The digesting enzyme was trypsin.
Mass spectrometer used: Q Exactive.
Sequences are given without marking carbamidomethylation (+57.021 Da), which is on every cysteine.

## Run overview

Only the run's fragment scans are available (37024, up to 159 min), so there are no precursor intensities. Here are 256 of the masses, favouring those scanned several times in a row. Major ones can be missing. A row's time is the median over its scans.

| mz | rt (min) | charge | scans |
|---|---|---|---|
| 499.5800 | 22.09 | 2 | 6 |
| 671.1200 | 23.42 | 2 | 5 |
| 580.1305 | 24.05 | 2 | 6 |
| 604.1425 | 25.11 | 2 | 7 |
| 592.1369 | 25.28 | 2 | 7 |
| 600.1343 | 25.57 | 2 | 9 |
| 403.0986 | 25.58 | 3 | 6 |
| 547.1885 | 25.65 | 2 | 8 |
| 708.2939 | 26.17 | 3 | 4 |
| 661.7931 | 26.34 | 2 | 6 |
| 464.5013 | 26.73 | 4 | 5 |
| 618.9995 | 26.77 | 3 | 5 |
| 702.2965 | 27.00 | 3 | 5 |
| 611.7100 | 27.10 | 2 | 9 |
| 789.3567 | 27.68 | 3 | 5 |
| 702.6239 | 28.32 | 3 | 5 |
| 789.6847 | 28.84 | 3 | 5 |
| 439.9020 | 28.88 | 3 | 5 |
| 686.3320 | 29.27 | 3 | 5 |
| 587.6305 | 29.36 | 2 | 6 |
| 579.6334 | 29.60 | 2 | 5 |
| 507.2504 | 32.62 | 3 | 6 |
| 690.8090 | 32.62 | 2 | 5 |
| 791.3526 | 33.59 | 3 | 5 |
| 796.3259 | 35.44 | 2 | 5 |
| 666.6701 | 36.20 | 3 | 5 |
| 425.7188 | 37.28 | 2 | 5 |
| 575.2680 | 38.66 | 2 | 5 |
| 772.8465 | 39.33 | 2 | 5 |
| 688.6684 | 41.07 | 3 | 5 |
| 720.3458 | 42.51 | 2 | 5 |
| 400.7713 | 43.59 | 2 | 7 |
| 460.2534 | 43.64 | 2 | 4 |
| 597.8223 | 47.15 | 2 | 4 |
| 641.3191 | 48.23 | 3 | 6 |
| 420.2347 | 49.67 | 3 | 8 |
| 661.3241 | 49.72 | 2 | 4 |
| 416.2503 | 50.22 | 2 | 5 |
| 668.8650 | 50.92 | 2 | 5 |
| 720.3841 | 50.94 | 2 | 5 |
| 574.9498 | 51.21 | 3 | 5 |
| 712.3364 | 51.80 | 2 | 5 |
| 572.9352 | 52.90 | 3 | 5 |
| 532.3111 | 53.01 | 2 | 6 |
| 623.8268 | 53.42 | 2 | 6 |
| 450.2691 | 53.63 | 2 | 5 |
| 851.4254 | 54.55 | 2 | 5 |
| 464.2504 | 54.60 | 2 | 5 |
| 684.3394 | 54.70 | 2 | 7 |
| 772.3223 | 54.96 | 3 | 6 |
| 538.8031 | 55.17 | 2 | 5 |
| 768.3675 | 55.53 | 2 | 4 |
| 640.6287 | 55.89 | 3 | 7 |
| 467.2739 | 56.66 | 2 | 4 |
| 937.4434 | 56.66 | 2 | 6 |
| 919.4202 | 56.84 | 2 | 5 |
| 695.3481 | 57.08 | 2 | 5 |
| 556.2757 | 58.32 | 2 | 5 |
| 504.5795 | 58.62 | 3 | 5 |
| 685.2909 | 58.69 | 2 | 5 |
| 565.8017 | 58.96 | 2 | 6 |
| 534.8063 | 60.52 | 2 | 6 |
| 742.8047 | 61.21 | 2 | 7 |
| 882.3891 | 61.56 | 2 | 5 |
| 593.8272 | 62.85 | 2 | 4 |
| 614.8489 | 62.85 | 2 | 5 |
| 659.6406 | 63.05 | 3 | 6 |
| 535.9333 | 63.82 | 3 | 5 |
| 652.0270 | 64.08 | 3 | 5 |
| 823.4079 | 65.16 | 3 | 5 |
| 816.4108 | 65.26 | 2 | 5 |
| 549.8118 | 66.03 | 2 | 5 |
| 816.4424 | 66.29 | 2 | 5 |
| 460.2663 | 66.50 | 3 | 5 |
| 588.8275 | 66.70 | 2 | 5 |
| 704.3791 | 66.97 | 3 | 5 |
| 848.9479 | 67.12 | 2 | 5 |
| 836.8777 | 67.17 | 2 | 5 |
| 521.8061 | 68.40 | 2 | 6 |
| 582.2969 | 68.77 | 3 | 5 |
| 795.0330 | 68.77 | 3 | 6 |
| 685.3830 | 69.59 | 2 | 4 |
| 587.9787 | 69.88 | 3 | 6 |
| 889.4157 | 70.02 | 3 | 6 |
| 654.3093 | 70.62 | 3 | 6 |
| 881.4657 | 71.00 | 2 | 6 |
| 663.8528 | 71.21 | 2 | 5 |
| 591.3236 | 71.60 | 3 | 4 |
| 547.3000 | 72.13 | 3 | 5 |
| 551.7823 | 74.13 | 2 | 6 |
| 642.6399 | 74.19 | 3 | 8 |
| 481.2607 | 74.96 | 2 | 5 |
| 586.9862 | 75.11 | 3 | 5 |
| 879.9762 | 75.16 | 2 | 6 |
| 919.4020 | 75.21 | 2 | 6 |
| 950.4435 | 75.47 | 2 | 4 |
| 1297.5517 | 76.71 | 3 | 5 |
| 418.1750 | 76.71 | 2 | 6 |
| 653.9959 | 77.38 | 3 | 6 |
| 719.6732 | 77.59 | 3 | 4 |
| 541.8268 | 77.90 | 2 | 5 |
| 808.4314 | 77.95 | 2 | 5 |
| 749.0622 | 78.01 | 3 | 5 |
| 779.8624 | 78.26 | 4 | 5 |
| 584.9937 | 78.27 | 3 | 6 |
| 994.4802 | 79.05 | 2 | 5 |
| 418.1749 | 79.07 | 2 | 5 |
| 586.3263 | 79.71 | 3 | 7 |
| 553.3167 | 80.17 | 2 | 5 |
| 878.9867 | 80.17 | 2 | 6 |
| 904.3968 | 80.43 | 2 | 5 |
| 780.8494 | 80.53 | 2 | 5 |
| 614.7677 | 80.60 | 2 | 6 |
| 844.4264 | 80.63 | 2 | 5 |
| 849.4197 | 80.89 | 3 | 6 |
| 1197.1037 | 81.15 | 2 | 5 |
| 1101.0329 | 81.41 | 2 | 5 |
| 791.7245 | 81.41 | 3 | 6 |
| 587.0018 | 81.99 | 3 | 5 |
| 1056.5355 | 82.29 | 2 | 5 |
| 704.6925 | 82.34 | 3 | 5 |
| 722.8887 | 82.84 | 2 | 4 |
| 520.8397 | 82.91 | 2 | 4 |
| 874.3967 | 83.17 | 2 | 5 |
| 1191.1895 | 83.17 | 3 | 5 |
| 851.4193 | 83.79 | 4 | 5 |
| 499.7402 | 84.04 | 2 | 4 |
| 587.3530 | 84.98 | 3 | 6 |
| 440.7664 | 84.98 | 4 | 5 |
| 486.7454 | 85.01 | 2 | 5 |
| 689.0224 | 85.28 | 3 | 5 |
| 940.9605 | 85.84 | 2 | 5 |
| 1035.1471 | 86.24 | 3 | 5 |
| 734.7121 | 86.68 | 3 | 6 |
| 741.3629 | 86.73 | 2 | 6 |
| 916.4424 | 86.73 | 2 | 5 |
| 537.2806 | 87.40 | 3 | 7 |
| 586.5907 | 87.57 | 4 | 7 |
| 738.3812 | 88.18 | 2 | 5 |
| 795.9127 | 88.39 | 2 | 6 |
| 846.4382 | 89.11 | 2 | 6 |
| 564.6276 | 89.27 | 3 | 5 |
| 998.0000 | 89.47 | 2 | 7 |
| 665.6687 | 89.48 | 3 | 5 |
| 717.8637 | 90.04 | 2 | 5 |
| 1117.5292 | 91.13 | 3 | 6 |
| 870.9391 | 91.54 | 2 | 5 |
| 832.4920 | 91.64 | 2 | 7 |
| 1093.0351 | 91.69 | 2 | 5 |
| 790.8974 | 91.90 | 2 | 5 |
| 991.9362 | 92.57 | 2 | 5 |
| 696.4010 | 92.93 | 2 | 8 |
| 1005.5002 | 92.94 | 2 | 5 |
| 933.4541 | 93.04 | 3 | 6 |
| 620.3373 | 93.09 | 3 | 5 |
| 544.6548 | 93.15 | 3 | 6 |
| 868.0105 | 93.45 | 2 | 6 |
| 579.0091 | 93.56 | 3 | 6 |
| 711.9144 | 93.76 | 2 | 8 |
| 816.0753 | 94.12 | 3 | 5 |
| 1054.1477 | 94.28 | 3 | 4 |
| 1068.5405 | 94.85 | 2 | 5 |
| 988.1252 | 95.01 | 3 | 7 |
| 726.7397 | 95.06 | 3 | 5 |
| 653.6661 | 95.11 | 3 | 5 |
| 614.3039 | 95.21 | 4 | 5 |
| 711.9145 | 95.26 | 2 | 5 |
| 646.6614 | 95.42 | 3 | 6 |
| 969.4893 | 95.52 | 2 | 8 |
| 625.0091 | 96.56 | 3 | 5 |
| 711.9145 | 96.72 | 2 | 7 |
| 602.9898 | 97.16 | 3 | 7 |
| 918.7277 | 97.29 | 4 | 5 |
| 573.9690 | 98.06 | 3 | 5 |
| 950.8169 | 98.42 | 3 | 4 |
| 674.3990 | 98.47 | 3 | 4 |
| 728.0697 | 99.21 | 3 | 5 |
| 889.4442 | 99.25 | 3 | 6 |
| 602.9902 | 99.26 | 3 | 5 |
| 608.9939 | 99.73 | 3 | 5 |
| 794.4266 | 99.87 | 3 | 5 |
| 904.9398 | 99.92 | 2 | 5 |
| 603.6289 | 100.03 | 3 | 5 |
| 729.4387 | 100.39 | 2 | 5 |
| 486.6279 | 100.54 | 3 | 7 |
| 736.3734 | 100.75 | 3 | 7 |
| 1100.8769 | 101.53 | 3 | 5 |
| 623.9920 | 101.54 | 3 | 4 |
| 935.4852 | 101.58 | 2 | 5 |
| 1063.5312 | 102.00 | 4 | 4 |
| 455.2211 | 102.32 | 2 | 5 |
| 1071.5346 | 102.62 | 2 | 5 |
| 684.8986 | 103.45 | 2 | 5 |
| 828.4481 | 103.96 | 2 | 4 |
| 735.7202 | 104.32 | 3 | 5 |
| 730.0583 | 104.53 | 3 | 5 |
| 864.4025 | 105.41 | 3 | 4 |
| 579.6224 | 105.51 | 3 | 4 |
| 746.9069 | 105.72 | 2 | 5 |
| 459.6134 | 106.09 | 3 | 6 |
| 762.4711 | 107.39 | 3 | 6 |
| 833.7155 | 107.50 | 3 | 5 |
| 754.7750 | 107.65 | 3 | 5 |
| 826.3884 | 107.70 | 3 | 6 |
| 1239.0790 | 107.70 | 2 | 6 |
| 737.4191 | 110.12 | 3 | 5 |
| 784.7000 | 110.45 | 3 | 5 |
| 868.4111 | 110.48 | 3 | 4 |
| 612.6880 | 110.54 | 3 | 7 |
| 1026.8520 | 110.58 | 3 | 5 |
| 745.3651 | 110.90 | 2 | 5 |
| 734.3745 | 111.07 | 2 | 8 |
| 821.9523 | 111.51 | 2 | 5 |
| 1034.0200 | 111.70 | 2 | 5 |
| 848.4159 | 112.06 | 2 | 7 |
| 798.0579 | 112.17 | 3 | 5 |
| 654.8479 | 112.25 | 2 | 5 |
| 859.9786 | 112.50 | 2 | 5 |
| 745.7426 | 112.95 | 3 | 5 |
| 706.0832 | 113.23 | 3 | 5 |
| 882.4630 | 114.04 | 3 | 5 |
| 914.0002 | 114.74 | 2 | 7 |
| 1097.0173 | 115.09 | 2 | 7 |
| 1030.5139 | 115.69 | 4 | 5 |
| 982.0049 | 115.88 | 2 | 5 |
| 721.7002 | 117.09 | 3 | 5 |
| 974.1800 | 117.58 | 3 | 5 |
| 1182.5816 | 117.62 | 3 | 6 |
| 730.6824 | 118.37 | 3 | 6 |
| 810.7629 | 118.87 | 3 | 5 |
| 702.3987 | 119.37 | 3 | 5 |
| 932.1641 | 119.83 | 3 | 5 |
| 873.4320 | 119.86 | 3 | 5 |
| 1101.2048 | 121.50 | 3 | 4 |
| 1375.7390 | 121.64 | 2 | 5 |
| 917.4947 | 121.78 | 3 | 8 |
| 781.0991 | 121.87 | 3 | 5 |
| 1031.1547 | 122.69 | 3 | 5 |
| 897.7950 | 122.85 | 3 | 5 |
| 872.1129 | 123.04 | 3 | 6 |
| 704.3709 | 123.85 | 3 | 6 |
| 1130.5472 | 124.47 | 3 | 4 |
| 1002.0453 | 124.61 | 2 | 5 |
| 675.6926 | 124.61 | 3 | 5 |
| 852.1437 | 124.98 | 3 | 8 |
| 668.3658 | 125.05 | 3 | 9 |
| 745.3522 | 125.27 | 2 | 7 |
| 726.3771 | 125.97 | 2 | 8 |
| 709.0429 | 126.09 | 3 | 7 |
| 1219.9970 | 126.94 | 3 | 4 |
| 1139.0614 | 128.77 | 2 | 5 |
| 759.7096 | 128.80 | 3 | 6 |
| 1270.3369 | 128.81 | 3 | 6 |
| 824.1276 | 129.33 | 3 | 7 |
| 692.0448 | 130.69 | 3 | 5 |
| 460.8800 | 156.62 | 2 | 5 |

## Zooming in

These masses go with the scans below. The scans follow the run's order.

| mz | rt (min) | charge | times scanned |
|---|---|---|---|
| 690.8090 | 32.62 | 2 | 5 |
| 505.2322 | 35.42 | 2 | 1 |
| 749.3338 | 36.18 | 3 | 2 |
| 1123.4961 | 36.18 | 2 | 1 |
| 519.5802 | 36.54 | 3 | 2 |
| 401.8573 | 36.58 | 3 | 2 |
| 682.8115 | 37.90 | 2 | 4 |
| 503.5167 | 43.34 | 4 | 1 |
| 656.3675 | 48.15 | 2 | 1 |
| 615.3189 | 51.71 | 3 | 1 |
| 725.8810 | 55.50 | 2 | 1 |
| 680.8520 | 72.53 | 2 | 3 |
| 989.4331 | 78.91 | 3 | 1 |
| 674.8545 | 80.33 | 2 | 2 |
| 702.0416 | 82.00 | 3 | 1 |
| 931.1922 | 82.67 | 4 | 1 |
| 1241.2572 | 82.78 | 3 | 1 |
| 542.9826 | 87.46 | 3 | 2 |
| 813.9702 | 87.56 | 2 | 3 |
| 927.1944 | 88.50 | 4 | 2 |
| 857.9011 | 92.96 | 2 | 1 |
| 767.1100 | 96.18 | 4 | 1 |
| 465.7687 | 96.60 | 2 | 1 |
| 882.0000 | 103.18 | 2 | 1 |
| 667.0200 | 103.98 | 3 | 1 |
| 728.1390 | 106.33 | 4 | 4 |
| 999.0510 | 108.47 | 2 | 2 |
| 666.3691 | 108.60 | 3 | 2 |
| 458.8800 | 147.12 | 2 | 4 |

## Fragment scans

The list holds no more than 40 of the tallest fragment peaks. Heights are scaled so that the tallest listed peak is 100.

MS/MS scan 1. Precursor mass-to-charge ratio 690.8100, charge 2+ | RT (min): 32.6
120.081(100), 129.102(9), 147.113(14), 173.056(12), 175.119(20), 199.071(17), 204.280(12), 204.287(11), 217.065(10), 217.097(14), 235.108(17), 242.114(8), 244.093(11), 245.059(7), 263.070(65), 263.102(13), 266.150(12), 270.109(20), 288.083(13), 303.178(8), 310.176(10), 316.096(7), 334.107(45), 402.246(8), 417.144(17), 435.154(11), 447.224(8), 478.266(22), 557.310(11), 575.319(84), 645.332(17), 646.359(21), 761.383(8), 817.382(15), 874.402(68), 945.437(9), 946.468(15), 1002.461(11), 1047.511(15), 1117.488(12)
Explained peaks:
147.11,y1 +K
310.18,y2 +Y
478.27,y4 +PA
575.32,y5 +P
646.36,y6 +A
761.38,y7 +D
946.47,y9 +AN
1047.51,y10 +T
263.07,b2 +M[Oxidation]D
334.11,b3 +A
435.15,b4 +T
129.10,y1-H2O
199.07,b2-CH4SO
245.06,b2-H2O
270.11,b3-CH4SO
316.10,b3-H2O
417.14,b4-H2O
235.11,internal-AY
266.15,internal-APP
Proposed sequence: M[Oxidation]DATANDAPPAYK (high)

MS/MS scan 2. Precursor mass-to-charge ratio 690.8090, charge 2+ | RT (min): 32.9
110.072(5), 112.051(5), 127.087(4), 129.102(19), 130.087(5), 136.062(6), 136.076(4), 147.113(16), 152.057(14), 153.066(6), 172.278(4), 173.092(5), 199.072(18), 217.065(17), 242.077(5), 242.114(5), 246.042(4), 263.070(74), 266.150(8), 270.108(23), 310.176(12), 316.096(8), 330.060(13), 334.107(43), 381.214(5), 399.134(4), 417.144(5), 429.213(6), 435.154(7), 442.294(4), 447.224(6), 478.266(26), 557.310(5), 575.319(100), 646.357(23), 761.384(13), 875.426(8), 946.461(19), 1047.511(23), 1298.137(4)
The same precursor as scan 1 and at about the same time. Recurring here: scan 1's y1, y2, y4, y5, y6, y7, y9 and y10.
Explained peaks:
147.11,y1 +K
310.18,y2 +Y
381.21,y3 +A
478.27,y4 +P
575.32,y5 +P
646.36,y6 +A
761.38,y7 +D
875.43,y8 +N
946.46,y9 +A
1047.51,y10 +T
263.07,b2 +M[Oxidation]D
334.11,b3 +A
435.15,b4 +T
129.10,y1-H2O
130.09,y1-NH3
429.21,y8-H2O²⁺
199.07,b2-CH4SO
270.11,b3-CH4SO
316.10,b3-H2O
417.14,b4-H2O
173.09,internal-AT
266.15,internal-APP
136.08,Y immonium
Proposed sequence: M[Oxidation]DATANDAPPAYK (high)

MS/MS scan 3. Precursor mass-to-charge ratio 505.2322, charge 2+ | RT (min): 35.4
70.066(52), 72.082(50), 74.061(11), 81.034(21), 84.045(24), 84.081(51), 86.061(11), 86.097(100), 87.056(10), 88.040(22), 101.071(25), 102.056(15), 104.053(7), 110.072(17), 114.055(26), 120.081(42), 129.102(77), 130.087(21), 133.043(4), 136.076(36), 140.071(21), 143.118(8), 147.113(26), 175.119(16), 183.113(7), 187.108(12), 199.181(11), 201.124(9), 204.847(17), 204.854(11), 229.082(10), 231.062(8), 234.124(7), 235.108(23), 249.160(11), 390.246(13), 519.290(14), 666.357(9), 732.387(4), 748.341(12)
Explained peaks:
147.11,y1 +K
390.25,y3 +SR
519.29,y4 +E
666.36,y5 +F
114.06,b1 +[Acetyl]-A
229.08,b2 +D
129.10,y1-H2O
130.09,y1-NH3
86.06,a1
84.05,E-H2O immonium
84.08,K-NH3 immonium
88.04,D immonium
102.06,E immonium
120.08,F immonium
Proposed sequence: [Acetyl]-ADDFESRK (high)

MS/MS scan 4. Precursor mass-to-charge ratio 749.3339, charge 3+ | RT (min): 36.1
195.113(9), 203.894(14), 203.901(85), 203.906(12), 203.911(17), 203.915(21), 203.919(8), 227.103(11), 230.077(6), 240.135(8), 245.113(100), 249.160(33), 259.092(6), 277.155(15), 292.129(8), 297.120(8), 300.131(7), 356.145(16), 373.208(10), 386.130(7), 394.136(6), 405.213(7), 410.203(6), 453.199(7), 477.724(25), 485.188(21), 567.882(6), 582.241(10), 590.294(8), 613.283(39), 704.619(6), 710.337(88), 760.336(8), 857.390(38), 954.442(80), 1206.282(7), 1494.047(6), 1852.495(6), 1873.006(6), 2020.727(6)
Explained peaks:
245.11,y2 +PE
373.21,y3 +K
760.34,y6 +EEE
857.39,y7 +P
954.44,y8 +P
477.72,y8²⁺
277.16,b2 +LY
405.21,b3 +Q
590.29,b5 +GQ
227.10,y2-H2O
613.28,y5-H2O
249.16,a2
195.11,internal-PP
230.08,internal-GGD
259.09,internal-EE
292.13,internal-YQ
300.13,internal-GQGG
356.15,internal-PEE
453.20,internal-PPEE
485.19,internal-PEEE
582.24,internal-PPEEE
710.34,internal-PPEEEK
Proposed sequence: LYQGQGGGQGGDSSPPEEEKPE (fairly high)

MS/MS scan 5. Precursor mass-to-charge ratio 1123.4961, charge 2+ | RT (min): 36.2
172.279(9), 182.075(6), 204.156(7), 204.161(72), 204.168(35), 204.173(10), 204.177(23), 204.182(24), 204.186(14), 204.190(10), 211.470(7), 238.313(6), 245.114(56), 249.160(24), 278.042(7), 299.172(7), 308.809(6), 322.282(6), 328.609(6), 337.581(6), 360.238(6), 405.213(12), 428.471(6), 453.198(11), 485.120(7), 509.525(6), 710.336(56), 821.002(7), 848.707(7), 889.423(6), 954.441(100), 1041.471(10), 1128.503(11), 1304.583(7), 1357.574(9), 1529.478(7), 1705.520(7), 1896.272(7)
Same neutral mass as scan 4, in a different charge state and at about the same time. Recurring here: that scan's b3, y2 and y8.
Explained peaks:
245.11,y2 +PE
954.44,y8
1041.47,y9 +S
1128.50,y10 +S
1357.57,y13 +GGD
405.21,b3 +LYQ
889.42,b9
249.16,a2
453.20,internal-PPEE
710.34,internal-PPEEEK
Proposed sequence: LYQGQGGGQGGDSSPPEEEKPE (fairly high)

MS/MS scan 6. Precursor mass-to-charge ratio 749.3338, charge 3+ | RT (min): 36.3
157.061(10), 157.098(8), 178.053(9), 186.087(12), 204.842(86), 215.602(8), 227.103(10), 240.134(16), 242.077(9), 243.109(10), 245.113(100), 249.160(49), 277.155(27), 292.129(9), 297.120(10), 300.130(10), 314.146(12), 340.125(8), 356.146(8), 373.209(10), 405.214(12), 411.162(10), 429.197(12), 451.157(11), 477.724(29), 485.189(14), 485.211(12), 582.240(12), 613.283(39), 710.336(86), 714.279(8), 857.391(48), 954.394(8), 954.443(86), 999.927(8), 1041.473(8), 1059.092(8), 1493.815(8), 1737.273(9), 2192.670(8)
Same precursor as scan 4 and at about the same time. Recurring here: that scan's b2, b3, y2, y3, y7, y8 and y8²⁺.
Explained peaks:
245.11,y2 +PE
373.21,y3 +K
857.39,y7
429.20,y7²⁺
954.44,y8 +P
477.72,y8²⁺
1041.47,y9 +S
277.16,b2 +LY
405.21,b3 +Q
227.10,y2-H2O
613.28,y5-H2O
249.16,a2
186.09,internal-QG
243.11,internal-GQG
292.13,internal-YQ
300.13,internal-GQGG
314.15,internal-QGQ
356.15,internal-PEE
485.19,internal-PEEE
582.24,internal-PPEEE
710.34,internal-PPEEEK
Proposed sequence: LYQGQGGGQGGDSSPPEEEKPE (fairly high)

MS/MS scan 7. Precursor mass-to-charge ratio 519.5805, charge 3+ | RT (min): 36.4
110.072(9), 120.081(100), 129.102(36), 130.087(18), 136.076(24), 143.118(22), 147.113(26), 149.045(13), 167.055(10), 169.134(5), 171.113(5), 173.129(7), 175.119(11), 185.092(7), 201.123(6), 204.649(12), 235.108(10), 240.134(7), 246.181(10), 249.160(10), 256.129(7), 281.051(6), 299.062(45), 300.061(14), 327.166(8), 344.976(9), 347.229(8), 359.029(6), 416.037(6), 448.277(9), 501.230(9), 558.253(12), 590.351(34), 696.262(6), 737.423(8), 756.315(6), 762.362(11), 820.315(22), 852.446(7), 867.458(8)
Explained peaks:
147.11,y1 +K
246.18,y2 +V
347.23,y3 +T
448.28,y4 +T
590.35,y6 +AA
737.42,y7 +F
852.45,y8 +D
501.23,b4
558.25,b5 +G
820.32,b7 +M[Oxidation]D
129.10,y1-H2O
130.09,y1-NH3
240.13,b2-H2O
185.09,b3-NH3²⁺
756.32,b7-CH4SO
173.13,internal-TV-CO
201.12,internal-TV
120.08,F immonium
Proposed sequence: KEQDGM[Oxidation]DFAATTVK (high)

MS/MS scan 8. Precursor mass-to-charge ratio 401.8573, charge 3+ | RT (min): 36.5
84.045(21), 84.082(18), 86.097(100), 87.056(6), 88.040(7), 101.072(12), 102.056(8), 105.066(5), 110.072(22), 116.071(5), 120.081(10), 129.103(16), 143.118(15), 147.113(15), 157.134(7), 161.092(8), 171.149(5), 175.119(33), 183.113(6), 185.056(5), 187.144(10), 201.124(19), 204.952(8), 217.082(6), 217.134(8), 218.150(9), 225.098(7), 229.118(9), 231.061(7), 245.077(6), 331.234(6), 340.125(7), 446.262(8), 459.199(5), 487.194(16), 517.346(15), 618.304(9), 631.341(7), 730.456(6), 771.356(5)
Explained peaks:
175.12,y1 +R
771.36,y6
161.09,a2
84.05,E-H2O immonium
86.10,L/I immonium
102.06,E immonium
110.07,H immonium
120.08,F immonium
Proposed sequence: TSPFIECHGR (low); alternatively DADDAVADLNGK (very low)
More than one peptide fits the precursor and some of the fragments.

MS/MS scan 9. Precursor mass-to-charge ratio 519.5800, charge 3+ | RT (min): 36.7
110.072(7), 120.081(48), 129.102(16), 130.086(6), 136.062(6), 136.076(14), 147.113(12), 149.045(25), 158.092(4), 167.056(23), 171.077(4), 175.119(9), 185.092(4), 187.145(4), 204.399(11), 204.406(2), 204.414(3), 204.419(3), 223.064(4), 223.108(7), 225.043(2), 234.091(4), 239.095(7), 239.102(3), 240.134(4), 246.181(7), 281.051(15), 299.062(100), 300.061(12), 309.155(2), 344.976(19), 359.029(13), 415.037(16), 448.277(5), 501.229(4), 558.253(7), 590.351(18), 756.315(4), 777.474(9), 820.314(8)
The same precursor as scan 7 and at about the same time. Shared peaks include scan 7's b4, b5, b7, y1, y2, y4 and y6.
Explained peaks:
147.11,y1 +K
246.18,y2 +V
448.28,y4 +TT
590.35,y6 +AA
501.23,b4
558.25,b5 +G
820.31,b7 +M[Oxidation]D
129.10,y1-H2O
130.09,y1-NH3
240.13,b2-H2O
185.09,b3-NH3²⁺
756.32,b7-CH4SO
120.08,F immonium
Proposed sequence: KEQDGM[Oxidation]DFAATTVK (high)

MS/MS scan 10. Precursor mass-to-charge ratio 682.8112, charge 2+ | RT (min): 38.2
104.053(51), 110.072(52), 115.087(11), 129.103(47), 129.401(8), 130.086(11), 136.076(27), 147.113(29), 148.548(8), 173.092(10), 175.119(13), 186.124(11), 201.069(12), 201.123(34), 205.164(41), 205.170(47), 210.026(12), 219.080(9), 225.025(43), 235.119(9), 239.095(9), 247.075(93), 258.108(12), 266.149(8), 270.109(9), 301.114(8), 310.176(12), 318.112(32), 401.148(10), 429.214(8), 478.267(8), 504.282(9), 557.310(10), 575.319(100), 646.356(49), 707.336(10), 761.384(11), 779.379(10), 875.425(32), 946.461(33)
Against scan 2, the neutral mass is about 16.00 Da lighter. The peaks in common include that scan's y1, y2, y4, y5, y6, y7, y8 and y9. Moved by the same mass: scan 2's b2 to 247.08, b3 to 318.11.
Explained peaks:
147.11,y1 +K
310.18,y2 +Y
478.27,y4 +PA
575.32,y5 +P
646.36,y6 +A
761.38,y7 +D
875.43,y8 +N
946.46,y9 +A
247.08,b2 +MD
318.11,b3 +A
129.10,y1-H2O
130.09,y1-NH3
429.21,y8-H2O²⁺
401.15,b4-H2O
219.08,a2
173.09,internal-AT
266.15,internal-APP
301.11,internal-AND
104.05,M immonium
136.08,Y immonium
Proposed sequence: MDATANDAPPAYK (high)

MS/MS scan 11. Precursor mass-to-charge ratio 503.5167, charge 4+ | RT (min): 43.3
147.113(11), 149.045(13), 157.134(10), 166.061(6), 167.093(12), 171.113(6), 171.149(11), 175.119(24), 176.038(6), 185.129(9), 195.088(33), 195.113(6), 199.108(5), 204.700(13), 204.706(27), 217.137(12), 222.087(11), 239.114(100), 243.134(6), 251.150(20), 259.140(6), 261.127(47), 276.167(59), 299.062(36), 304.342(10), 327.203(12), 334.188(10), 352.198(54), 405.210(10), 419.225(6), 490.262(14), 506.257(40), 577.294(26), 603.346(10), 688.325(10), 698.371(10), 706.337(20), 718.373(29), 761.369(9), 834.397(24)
Explained peaks:
175.12,y1 +R
276.17,y2 +T
405.21,y3 +E
506.26,y4 +T
577.29,y5 +A
706.34,y6 +E
834.40,y7 +Q
239.11,b2 +TH
352.20,b3 +L
259.14,y2-NH3
688.33,y6-H2O
334.19,b3-H2O
171.11,internal-PT-CO
199.11,internal-PT
243.13,internal-EI
251.15,internal-HL
327.20,internal-PTK
698.37,internal-PTKEEI
Proposed sequence: THLPTKEEIKQEATETR (high)

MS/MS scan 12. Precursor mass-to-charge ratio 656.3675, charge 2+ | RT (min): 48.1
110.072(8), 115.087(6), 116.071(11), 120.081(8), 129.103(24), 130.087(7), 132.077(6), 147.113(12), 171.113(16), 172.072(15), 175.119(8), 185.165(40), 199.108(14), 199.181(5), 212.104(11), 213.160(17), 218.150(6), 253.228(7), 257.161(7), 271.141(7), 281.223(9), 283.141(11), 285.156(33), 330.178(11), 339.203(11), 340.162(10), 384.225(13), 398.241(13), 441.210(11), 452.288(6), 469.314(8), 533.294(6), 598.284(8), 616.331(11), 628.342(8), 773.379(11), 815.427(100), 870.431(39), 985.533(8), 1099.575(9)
Explained peaks:
147.11,y1 +K
218.15,y2 +A
533.29,y5 +SVE
815.43,y8 +PGQ
985.53,y10 +GL
1099.58,y11 +N
213.16,b2 +LV
384.23,b4 +NG
129.10,y1-H2O
130.09,y1-NH3
185.17,a2
271.14,internal-VNG
283.14,internal-PGQ
285.16,internal-NGL
598.28,internal-PGQSVE
Proposed sequence: LVNGLPGQSVEAK (high)

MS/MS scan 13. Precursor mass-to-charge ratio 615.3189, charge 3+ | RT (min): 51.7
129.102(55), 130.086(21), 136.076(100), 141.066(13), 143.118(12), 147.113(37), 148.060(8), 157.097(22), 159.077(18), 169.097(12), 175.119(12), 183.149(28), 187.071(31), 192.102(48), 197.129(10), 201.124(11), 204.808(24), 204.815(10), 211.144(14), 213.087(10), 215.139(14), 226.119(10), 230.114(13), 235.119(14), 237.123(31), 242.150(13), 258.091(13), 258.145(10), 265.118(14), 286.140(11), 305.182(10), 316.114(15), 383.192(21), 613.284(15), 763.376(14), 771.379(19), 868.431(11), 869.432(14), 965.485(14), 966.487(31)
Explained peaks:
147.11,y1 +K
305.18,y3 +SA
157.10,b2 +VG
286.14,b3 +E
130.09,y1-NH3
201.12,y2-NH3
771.38,y14-NH3²⁺
129.10,a2
258.15,a3
316.11,internal-GEE
Proposed sequence: VGEELNVSDRPELTSAK (medium)

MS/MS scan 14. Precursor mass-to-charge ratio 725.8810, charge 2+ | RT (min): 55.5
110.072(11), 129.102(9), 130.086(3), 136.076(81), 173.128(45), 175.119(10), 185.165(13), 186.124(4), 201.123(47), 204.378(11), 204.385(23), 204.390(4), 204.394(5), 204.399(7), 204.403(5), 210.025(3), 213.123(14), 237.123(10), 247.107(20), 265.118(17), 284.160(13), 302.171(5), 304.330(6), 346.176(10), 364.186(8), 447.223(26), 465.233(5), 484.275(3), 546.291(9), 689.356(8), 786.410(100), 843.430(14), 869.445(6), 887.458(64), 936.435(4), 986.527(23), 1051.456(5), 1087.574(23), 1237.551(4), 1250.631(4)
Explained peaks:
175.12,y1 +R
689.36,y6
786.41,y7 +P
887.46,y8 +T
986.53,y9 +V
1087.57,y10 +T
1250.63,y11 +Y
201.12,b2 +SL
364.19,b3 +Y
465.23,b4 +T
869.45,y8-H2O
346.18,b3-H2O
447.22,b4-H2O
546.29,b5-H2O
173.13,a2
237.12,internal-YT-CO
247.11,internal-YT-H2O
265.12,internal-YT
284.16,internal-TVT-H2O
302.17,internal-TVT
136.08,Y immonium
Proposed sequence: SLYTVTPGSEQIR (high)

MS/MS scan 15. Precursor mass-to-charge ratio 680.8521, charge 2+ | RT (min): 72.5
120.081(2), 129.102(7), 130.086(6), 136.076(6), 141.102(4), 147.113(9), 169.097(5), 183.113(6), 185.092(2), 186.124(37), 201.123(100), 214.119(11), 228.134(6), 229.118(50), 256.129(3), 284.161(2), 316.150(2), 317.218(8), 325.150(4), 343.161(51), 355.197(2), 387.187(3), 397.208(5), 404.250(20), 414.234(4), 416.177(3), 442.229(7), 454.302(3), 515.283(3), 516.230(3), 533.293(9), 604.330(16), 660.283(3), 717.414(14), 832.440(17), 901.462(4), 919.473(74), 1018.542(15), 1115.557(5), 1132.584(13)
Explained peaks:
147.11,y1 +K
317.22,y3 +GL
404.25,y4 +S
533.29,y5 +E
604.33,y6 +A
717.41,y7 +L
832.44,y8 +D
919.47,y9 +S
1018.54,y10 +V
1132.58,y11 +N
229.12,b2 +DL
343.16,b3 +N
442.23,b4 +V
129.10,y1-H2O
130.09,y1-NH3
515.28,y5-H2O
901.46,y9-H2O
1115.56,y11-NH3
325.15,b3-H2O
201.12,a2
414.23,a4
186.12,internal-NV-CO
214.12,internal-NV
228.13,internal-LN
316.15,internal-SDL
387.19,internal-SDLA
416.18,internal-NVSD
Proposed sequence: DLNVSDLAESGLK (high)

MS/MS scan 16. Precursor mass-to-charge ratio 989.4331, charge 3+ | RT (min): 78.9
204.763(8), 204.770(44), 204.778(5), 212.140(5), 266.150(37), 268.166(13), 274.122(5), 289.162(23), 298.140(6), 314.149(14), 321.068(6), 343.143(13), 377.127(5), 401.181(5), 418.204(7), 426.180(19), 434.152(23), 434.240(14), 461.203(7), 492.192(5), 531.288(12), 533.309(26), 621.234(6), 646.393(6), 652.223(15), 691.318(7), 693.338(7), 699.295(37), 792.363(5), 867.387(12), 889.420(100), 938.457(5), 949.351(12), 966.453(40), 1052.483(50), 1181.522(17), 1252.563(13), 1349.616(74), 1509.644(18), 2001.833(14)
Explained peaks:
289.16,y3 +GGR
418.20,y4 +E
531.29,y5 +L
266.15,y5²⁺
691.32,y6 +C
792.36,y7 +T
889.42,y8 +P
1052.48,y9 +Y
1181.52,y10 +E
1252.56,y11 +A
1349.62,y12 +P
1509.64,y13 +C
274.12,b2 +IC
434.15,b3 +C
699.30,b6 +PPA
867.39,b8 +PA
966.45,b9 +V
401.18,y4-NH3
938.46,a9
268.17,internal-PAV
298.14,internal-PAE
321.07,internal-CC
426.18,internal-CPPA
434.24,internal-PPAPA
461.20,internal-PAEY
492.19,internal-PSFC
533.31,internal-PPAPAV
652.22,internal-PSFCC
Proposed sequence: ICCPPAPAVPSFCCPAEYPTCLEGGR (high)

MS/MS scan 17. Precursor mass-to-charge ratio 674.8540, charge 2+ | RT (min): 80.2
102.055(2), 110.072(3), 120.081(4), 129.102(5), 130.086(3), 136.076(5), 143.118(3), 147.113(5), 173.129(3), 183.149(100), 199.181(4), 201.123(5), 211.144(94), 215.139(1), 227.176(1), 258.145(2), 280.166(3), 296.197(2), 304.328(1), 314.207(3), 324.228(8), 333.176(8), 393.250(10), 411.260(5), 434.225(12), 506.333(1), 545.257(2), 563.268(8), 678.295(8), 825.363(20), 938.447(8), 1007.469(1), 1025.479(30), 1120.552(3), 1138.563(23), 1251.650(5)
Explained peaks:
147.11,y1 +K
333.18,y3 +GE
434.23,y4 +T
563.27,y5 +E
678.30,y6 +D
825.36,y7 +F
938.45,y8 +I
1025.48,y9 +S
1138.56,y10 +I
1251.65,y11 +L
211.14,b2 +PL
324.23,b3 +I
411.26,b4 +S
129.10,y1-H2O
130.09,y1-NH3
258.15,y2-H2O
545.26,y5-H2O
1007.47,y9-H2O
1120.55,y10-H2O
393.25,b4-H2O
506.33,b5-H2O
183.15,a2
173.13,internal-IS-CO
199.18,internal-LI-CO
201.12,internal-IS
227.18,internal-LI
296.20,internal-LIS-H2O
314.21,internal-LIS
102.06,E immonium
120.08,F immonium
Proposed sequence: PLISIFDETGEK (high)

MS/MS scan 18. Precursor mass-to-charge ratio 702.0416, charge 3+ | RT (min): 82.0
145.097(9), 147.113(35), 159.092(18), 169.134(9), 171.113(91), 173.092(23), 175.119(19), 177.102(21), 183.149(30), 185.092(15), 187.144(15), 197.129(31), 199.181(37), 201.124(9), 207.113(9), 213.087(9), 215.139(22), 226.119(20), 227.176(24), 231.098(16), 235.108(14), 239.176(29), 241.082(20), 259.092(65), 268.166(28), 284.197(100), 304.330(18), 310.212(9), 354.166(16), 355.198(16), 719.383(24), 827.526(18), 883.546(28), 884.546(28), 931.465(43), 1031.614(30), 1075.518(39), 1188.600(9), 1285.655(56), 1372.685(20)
Explained peaks:
147.11,y1 +K
719.38,y6
931.47,y8 +PD
1075.52,y10 +GS
1188.60,y11 +L
1285.66,y12 +P
1372.69,y13 +S
171.11,b2 +GI
284.20,b3 +L
268.17,internal-PLG
355.20,internal-SPLG
Proposed sequence: GILLTAYSPLGSPDRPFGDK (fairly high)

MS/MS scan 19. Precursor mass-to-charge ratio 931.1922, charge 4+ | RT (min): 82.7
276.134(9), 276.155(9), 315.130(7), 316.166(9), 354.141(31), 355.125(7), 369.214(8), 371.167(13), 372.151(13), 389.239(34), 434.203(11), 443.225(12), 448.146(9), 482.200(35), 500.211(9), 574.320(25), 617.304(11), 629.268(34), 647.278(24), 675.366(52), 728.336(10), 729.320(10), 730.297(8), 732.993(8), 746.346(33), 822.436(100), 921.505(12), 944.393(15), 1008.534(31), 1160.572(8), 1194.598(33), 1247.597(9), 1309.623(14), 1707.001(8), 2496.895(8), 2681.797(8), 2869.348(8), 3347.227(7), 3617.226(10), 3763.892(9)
Explained peaks:
276.16,y2 +EK
389.24,y3 +L
574.32,y5 +NA
675.37,y6 +T
822.44,y7 +F
921.51,y8 +V
1008.53,y9 +S
1194.60,y11 +GE
1309.62,y12 +D
372.15,b3 +ENQ
500.21,b4 +Q
647.28,b5 +F
746.35,b6 +V
354.14,b3-H2O
355.13,b3-NH3
482.20,b4-H2O
629.27,b5-H2O
728.34,b6-H2O
729.32,b6-NH3
276.13,internal-QF
315.13,internal-QEG
371.17,internal-NQQ
434.20,internal-FTNA
443.23,internal-SLNQ
730.30,internal-PGHYM[Oxidation]Q
Proposed sequence: ENQQFVSLNQEGPIPGHYM[Oxidation]QVDGESVFTNALEK (fairly high)

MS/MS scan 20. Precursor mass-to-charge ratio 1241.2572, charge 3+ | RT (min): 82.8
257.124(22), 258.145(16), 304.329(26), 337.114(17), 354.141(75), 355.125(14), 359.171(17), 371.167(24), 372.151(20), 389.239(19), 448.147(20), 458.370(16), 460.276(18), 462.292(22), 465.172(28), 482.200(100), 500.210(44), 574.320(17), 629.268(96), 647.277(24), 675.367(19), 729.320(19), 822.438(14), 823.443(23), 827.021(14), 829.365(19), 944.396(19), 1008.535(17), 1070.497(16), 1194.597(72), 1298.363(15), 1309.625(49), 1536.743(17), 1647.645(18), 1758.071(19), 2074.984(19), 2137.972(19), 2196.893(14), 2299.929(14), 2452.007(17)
The same neutral mass as scan 19, at another charge and at about the same time. Shared peaks include scan 19's b5, y3, y5, y6, y7, y9, y11 and y12.
Explained peaks:
389.24,y3 +LEK
460.28,y4 +A
574.32,y5 +N
675.37,y6 +T
822.44,y7 +F
1008.54,y9 +SV
1194.60,y11 +GE
1309.63,y12 +D
1536.74,y14 +QV
2137.97,y19
372.15,b3 +ENQ
500.21,b4 +Q
647.28,b5 +F
258.15,y2-H2O
354.14,b3-H2O
355.13,b3-NH3
482.20,b4-H2O
629.27,b5-H2O
729.32,b6-NH3
257.12,internal-QQ
371.17,internal-NQQ
Proposed sequence: ENQQFVSLNQEGPIPGHYM[Oxidation]QVDGESVFTNALEK (fairly high)

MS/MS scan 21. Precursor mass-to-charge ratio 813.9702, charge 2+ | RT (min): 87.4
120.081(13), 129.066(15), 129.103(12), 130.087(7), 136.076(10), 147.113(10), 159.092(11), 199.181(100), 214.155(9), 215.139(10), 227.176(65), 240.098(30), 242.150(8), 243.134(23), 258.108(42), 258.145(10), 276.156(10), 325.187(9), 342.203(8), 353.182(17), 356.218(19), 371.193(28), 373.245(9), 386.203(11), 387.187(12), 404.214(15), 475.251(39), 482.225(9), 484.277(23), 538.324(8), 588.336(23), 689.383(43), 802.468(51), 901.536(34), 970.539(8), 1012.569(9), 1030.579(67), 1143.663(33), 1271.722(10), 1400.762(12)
Explained peaks:
147.11,y1 +K
276.16,y2 +E
404.21,y3 +Q
475.25,y4 +A
588.34,y5 +L
689.38,y6 +T
802.47,y7 +L
901.54,y8 +V
1030.58,y9 +E
1143.66,y10 +I
1271.72,y11 +Q
1400.76,y12 +E
227.18,b2 +LL
356.22,b3 +E
484.28,b4 +Q
129.10,y1-H2O
130.09,y1-NH3
258.15,y2-H2O
386.20,y3-H2O
387.19,y3-NH3
1012.57,y9-H2O
199.18,a2
214.16,internal-QI-CO
215.14,internal-LT
240.10,internal-EQ-H2O
242.15,internal-QI
243.13,internal-LE
258.11,internal-EQ
342.20,internal-IEV
353.18,internal-LEQ-H2O
371.19,internal-LEQ
Proposed sequence: LLEQIEVLTLAQEK (high)

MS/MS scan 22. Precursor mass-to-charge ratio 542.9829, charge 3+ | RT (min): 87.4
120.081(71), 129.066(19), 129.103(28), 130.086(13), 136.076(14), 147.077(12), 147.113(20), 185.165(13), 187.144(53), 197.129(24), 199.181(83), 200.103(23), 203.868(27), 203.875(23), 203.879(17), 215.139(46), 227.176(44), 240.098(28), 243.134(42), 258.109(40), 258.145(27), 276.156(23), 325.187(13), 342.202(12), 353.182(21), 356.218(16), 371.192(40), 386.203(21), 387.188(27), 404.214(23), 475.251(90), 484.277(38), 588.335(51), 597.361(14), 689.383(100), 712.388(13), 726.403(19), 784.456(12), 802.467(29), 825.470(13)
Same neutral mass as scan 21, in a different charge state and at about the same time. Recurring here: that scan's b4, y1, y2, y3, y4, y5, y6 and y7.
Explained peaks:
147.11,y1 +K
276.16,y2 +E
404.21,y3 +Q
475.25,y4 +A
588.34,y5 +L
689.38,y6 +T
802.47,y7 +L
227.18,b2 +LL
356.22,b3 +E
484.28,b4 +Q
597.36,b5 +I
726.40,b6 +E
825.47,b7 +V
129.10,y1-H2O
130.09,y1-NH3
258.15,y2-H2O
386.20,y3-H2O
387.19,y3-NH3
784.46,y7-H2O
199.18,a2
187.14,internal-LT-CO
197.13,internal-LT-H2O
200.10,internal-AQ
215.14,internal-LT
240.10,internal-EQ-H2O
243.13,internal-LE
258.11,internal-EQ
342.20,internal-IEV
353.18,internal-LEQ-H2O
371.19,internal-LEQ
Proposed sequence: LLEQIEVLTLAQEK (high)

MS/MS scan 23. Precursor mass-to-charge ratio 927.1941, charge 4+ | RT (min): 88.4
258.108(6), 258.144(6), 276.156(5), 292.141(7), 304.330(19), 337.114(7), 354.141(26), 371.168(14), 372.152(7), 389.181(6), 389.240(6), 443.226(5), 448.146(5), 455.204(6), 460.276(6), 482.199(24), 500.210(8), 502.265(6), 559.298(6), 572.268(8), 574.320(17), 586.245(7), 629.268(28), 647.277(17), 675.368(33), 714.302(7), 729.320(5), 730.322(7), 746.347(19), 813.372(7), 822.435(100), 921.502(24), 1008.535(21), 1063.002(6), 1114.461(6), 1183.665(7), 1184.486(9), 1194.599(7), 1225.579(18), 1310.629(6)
Relative to scan 19, the neutral mass is about 15.99 Da lighter. The peaks in common include that scan's y2, y3, y5, y6, y7, y8, y9 and y11.
Explained peaks:
276.16,y2 +EK
389.24,y3 +L
460.28,y4 +A
574.32,y5 +N
675.37,y6 +T
822.44,y7 +F
921.50,y8 +V
1008.54,y9 +S
1194.60,y11 +GE
372.15,b3 +ENQ
500.21,b4 +Q
647.28,b5 +F
746.35,b6 +V
258.14,y2-H2O
354.14,b3-H2O
482.20,b4-H2O
629.27,b5-H2O
729.32,b6-NH3
258.11,internal-QE
292.14,internal-PGH
371.17,internal-NQQ
443.23,internal-SLNQ
455.20,internal-PGHY
586.25,internal-PGHYM
714.30,internal-PGHYMQ
Proposed sequence: ENQQFVSLNQEGPIPGHYMQVDGESVFTNALEK (fairly high)

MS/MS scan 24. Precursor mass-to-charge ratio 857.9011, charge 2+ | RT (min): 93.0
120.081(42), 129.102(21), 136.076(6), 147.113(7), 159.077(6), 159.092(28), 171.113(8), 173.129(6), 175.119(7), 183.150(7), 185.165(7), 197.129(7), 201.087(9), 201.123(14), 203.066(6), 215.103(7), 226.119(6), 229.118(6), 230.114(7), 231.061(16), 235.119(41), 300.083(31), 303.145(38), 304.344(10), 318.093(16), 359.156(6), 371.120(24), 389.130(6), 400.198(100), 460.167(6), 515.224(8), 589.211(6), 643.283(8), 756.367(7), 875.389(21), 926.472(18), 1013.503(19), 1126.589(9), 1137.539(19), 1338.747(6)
Explained peaks: no assignments
Proposed sequence: unassigned

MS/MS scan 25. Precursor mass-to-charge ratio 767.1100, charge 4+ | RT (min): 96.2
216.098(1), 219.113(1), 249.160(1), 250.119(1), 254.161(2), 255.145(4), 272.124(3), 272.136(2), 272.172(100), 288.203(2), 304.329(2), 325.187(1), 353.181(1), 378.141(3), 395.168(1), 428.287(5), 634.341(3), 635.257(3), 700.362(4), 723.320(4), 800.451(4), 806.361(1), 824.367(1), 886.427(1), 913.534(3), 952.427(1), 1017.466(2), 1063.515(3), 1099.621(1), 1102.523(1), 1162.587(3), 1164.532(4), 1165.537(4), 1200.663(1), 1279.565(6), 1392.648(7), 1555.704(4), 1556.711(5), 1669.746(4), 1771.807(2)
Explained peaks:
272.17,y2 +PR
395.17,b3 +QEH
723.32,b6 +WAA
824.37,b7 +T
952.43,b8 +Q
254.16,y2-H2O
255.15,y2-NH3
378.14,b3-NH3
635.26,b5-NH3
806.36,b7-H2O
216.10,internal-TN
272.14,internal-DR
Proposed sequence: QEHWAATQATNYLDFMADLSIDRDPR selected as M+1 (low); alternatively QEHWAATQATN[Deamidated]YLDFMADLSIDRDPR (very low)
A deamidated peptide is hard to tell from a heavier isotope of the unmodified one.

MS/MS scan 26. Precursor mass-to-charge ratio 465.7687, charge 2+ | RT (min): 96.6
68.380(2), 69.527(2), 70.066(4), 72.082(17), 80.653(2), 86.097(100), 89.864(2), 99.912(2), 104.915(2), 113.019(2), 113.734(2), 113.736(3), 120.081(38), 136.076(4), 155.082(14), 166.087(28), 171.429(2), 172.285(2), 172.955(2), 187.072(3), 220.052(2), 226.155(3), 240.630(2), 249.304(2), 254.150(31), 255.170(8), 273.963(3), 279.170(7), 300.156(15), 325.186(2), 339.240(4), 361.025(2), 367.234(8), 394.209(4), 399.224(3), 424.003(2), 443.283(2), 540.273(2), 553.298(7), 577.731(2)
Explained peaks:
166.09,y1 +F
279.17,y2 +L
187.07,b2 +AD
300.16,b3 +I
399.22,b4 +V
553.30,b6 +PG
155.08,internal-PG
254.15,internal-VPG
367.23,internal-IVPG
70.07,P immonium
72.08,V immonium
86.10,L/I immonium
120.08,F immonium
Proposed sequence: ADIVPGVLF (high)

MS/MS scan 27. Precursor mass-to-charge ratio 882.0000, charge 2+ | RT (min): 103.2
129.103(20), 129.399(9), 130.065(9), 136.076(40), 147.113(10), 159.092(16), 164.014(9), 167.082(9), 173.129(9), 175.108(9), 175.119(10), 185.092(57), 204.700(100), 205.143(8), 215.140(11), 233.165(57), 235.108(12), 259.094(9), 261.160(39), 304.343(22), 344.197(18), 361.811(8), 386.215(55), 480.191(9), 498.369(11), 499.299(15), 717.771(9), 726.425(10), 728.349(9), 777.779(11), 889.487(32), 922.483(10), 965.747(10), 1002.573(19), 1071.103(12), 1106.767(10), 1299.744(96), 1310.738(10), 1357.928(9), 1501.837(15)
Explained peaks:
175.12,y1 +R
386.22,y3 +PN
499.30,y4 +L
726.43,y6 +NL
889.49,y7 +Y
1002.57,y8 +L
1299.74,y11 +PSI
1501.84,y13 +TT
261.16,b2 +FL
344.20,b3-H2O
233.17,a2
167.08,internal-PS-H2O
185.09,internal-PS
215.14,internal-LT
136.08,Y immonium
Proposed sequence: FLTTPSILYNLLPNR selected as M+1 (high)

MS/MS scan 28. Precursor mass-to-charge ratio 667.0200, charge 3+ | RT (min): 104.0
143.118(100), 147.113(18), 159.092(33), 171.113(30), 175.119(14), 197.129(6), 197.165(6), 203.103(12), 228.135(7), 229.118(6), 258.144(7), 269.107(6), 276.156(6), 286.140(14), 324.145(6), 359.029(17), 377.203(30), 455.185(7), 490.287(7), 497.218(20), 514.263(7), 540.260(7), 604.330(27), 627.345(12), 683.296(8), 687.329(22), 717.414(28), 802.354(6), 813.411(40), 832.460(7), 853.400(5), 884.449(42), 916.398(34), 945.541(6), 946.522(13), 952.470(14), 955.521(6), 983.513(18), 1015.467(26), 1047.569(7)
Explained peaks:
147.11,y1 +K
276.16,y2 +E
377.20,y3 +T
490.29,y4 +I
604.33,y5 +N
717.41,y6 +L
946.52,y8 +TQ
1047.57,y9 +T
171.11,b2 +GL
286.14,b3 +D
853.40,b7
952.47,b8 +V
143.12,a2
258.14,a3
203.10,internal-TT
228.14,internal-LN
229.12,internal-LD
269.11,internal-MH
324.15,internal-HW
455.19,internal-MHW
497.22,internal-DLMH
159.09,W immonium
Proposed sequence: GLDLMHWVTTQLNITEK (fairly high)
Likely interfering peptide: RLEDLADAVVNDFAYMR (3+), giving y1 175.12, b4 514.26, y4 540.26, b5 627.35, y5 687.33, y6 802.35, b7 813.41, b8 884.45, y7 916.40, b9 983.51, y8 1015.47

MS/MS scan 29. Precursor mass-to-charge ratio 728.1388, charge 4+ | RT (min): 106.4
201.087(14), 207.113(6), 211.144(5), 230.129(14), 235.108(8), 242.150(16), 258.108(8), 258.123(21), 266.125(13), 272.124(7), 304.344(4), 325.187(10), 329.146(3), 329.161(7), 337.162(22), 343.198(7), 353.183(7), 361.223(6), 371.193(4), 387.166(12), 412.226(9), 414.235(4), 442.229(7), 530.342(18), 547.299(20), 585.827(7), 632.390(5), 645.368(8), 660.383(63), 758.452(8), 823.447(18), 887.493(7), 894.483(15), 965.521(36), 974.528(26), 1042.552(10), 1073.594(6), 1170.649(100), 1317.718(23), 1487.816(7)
Explained peaks:
530.34,y4
645.37,y5 +D
758.45,y6 +L
887.49,y7 +E
974.53,y8 +S
1073.59,y9 +V
1170.65,y10 +P
585.83,y10²⁺
1317.72,y11 +F
1487.82,y13 +GL
266.13,b3 +GHA
337.16,b4 +A
547.30,b6 +PI
660.38,b7 +L
823.45,b8 +Y
412.23,b8²⁺
894.48,b9 +A
965.52,b10 +A
632.39,a7
201.09,internal-AE
207.11,internal-YA-CO
211.14,internal-PI
230.13,internal-AW-CO
235.11,internal-YA
242.15,internal-AGL
258.11,internal-EAG
258.12,internal-AW
272.12,internal-AEA
329.15,internal-AEAG
329.16,internal-AAW
371.19,internal-EAGL
387.17,internal-WAE
Proposed sequence: GHAAPILYAAWAEAGLFPVSELDNLRK (high)

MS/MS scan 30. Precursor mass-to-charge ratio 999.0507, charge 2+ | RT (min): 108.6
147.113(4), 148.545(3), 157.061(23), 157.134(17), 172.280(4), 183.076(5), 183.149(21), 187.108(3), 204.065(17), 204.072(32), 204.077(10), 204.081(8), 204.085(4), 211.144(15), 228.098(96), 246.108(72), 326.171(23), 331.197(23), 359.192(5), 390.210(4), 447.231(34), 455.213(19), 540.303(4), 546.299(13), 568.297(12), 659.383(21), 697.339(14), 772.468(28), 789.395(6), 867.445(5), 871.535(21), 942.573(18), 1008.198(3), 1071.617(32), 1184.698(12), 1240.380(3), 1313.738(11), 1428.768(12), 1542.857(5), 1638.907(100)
Explained peaks:
390.21,y4
447.23,y5 +G
546.30,y6 +V
659.38,y7 +L
772.47,y8 +I
871.54,y9 +V
942.57,y10 +A
1071.62,y11 +E
1184.70,y12 +I
1313.74,y13 +E
1428.77,y14 +D
1638.91,y16 +PL
246.11,b3 +SSA
359.19,b4 +I
157.06,b2-H2O
228.10,b3-H2O
331.20,a4
183.15,internal-IP-CO
211.14,internal-IP
326.17,internal-PLD
455.21,internal-PLDE
568.30,internal-PLDEI
697.34,internal-PLDEIE
Proposed sequence: SSAIPLDEIEAVILVGGGTR (high)

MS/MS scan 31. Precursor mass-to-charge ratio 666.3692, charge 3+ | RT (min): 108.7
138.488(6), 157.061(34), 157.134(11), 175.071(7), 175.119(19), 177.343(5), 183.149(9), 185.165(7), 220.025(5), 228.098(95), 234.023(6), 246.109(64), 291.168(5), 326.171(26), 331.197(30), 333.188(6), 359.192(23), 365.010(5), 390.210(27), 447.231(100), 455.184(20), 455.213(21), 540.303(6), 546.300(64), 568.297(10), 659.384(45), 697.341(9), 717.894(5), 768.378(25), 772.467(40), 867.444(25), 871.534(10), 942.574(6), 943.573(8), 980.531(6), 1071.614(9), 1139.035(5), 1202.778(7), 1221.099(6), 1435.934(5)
The same neutral mass as scan 30, at another charge and at about the same time. Recurring here: scan 30's y4, y5, y6, y7, y8, y9, y10 and y11.
Explained peaks:
175.12,y1 +R
333.19,y3 +GT
390.21,y4 +G
447.23,y5 +G
546.30,y6 +V
659.38,y7 +L
772.47,y8 +I
871.53,y9 +V
942.57,y10 +A
1071.61,y11 +E
175.07,b2 +SS
246.11,b3 +A
359.19,b4 +I
157.06,b2-H2O
228.10,b3-H2O
331.20,a4
326.17,internal-PLD
455.21,internal-PLDE
568.30,internal-PLDEI
697.34,internal-PLDEIE
Proposed sequence: SSAIPLDEIEAVILVGGGTR (high)

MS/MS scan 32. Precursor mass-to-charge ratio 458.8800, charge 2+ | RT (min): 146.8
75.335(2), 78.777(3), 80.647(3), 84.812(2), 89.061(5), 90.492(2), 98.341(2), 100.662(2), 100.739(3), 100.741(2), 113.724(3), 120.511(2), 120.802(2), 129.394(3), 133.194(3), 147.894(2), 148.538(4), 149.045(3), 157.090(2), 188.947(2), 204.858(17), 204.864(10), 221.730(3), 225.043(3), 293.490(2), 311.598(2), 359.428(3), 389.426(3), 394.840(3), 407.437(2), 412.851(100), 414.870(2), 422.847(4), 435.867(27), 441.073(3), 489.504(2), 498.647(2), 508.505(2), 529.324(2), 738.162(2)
Explained peaks: no assignments
Proposed sequence: no peptide assigned

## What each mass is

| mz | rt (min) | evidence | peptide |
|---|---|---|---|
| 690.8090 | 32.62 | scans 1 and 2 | M[Oxidation]DATANDAPPAYK |
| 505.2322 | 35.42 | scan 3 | [Acetyl]-ADDFESRK |
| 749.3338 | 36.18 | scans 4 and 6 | LYQGQGGGQGGDSSPPEEEKPE |
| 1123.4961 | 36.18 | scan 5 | LYQGQGGGQGGDSSPPEEEKPE |
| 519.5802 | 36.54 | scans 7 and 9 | KEQDGM[Oxidation]DFAATTVK |
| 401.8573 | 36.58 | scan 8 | TSPFIECHGR (uncertain) |
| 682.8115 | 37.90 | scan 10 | MDATANDAPPAYK |
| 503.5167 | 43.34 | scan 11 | THLPTKEEIKQEATETR |
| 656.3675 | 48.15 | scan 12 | LVNGLPGQSVEAK |
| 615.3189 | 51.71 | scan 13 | VGEELNVSDRPELTSAK (uncertain) |
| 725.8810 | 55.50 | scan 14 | SLYTVTPGSEQIR |
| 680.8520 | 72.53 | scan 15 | DLNVSDLAESGLK |
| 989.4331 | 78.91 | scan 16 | ICCPPAPAVPSFCCPAEYPTCLEGGR |
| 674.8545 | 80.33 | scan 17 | PLISIFDETGEK |
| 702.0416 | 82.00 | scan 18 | GILLTAYSPLGSPDRPFGDK |
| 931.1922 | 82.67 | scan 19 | ENQQFVSLNQEGPIPGHYM[Oxidation]QVDGESVFTNALEK |
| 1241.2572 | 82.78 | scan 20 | ENQQFVSLNQEGPIPGHYM[Oxidation]QVDGESVFTNALEK |
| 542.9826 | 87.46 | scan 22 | LLEQIEVLTLAQEK |
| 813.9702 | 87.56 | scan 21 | LLEQIEVLTLAQEK |
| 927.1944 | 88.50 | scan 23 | ENQQFVSLNQEGPIPGHYMQVDGESVFTNALEK |
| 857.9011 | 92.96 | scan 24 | unknown |
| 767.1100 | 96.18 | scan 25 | QEHWAATQATNYLDFMADLSIDRDPR selected as M+1 (only a guess) |
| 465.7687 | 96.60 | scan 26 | ADIVPGVLF |
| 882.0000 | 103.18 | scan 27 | FLTTPSILYNLLPNR selected as M+1 |
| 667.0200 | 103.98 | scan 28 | GLDLMHWVTTQLNITEK |
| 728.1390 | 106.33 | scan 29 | GHAAPILYAAWAEAGLFPVSELDNLRK |
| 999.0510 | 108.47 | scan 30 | SSAIPLDEIEAVILVGGGTR |
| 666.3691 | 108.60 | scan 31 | SSAIPLDEIEAVILVGGGTR |
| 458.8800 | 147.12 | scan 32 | unknown |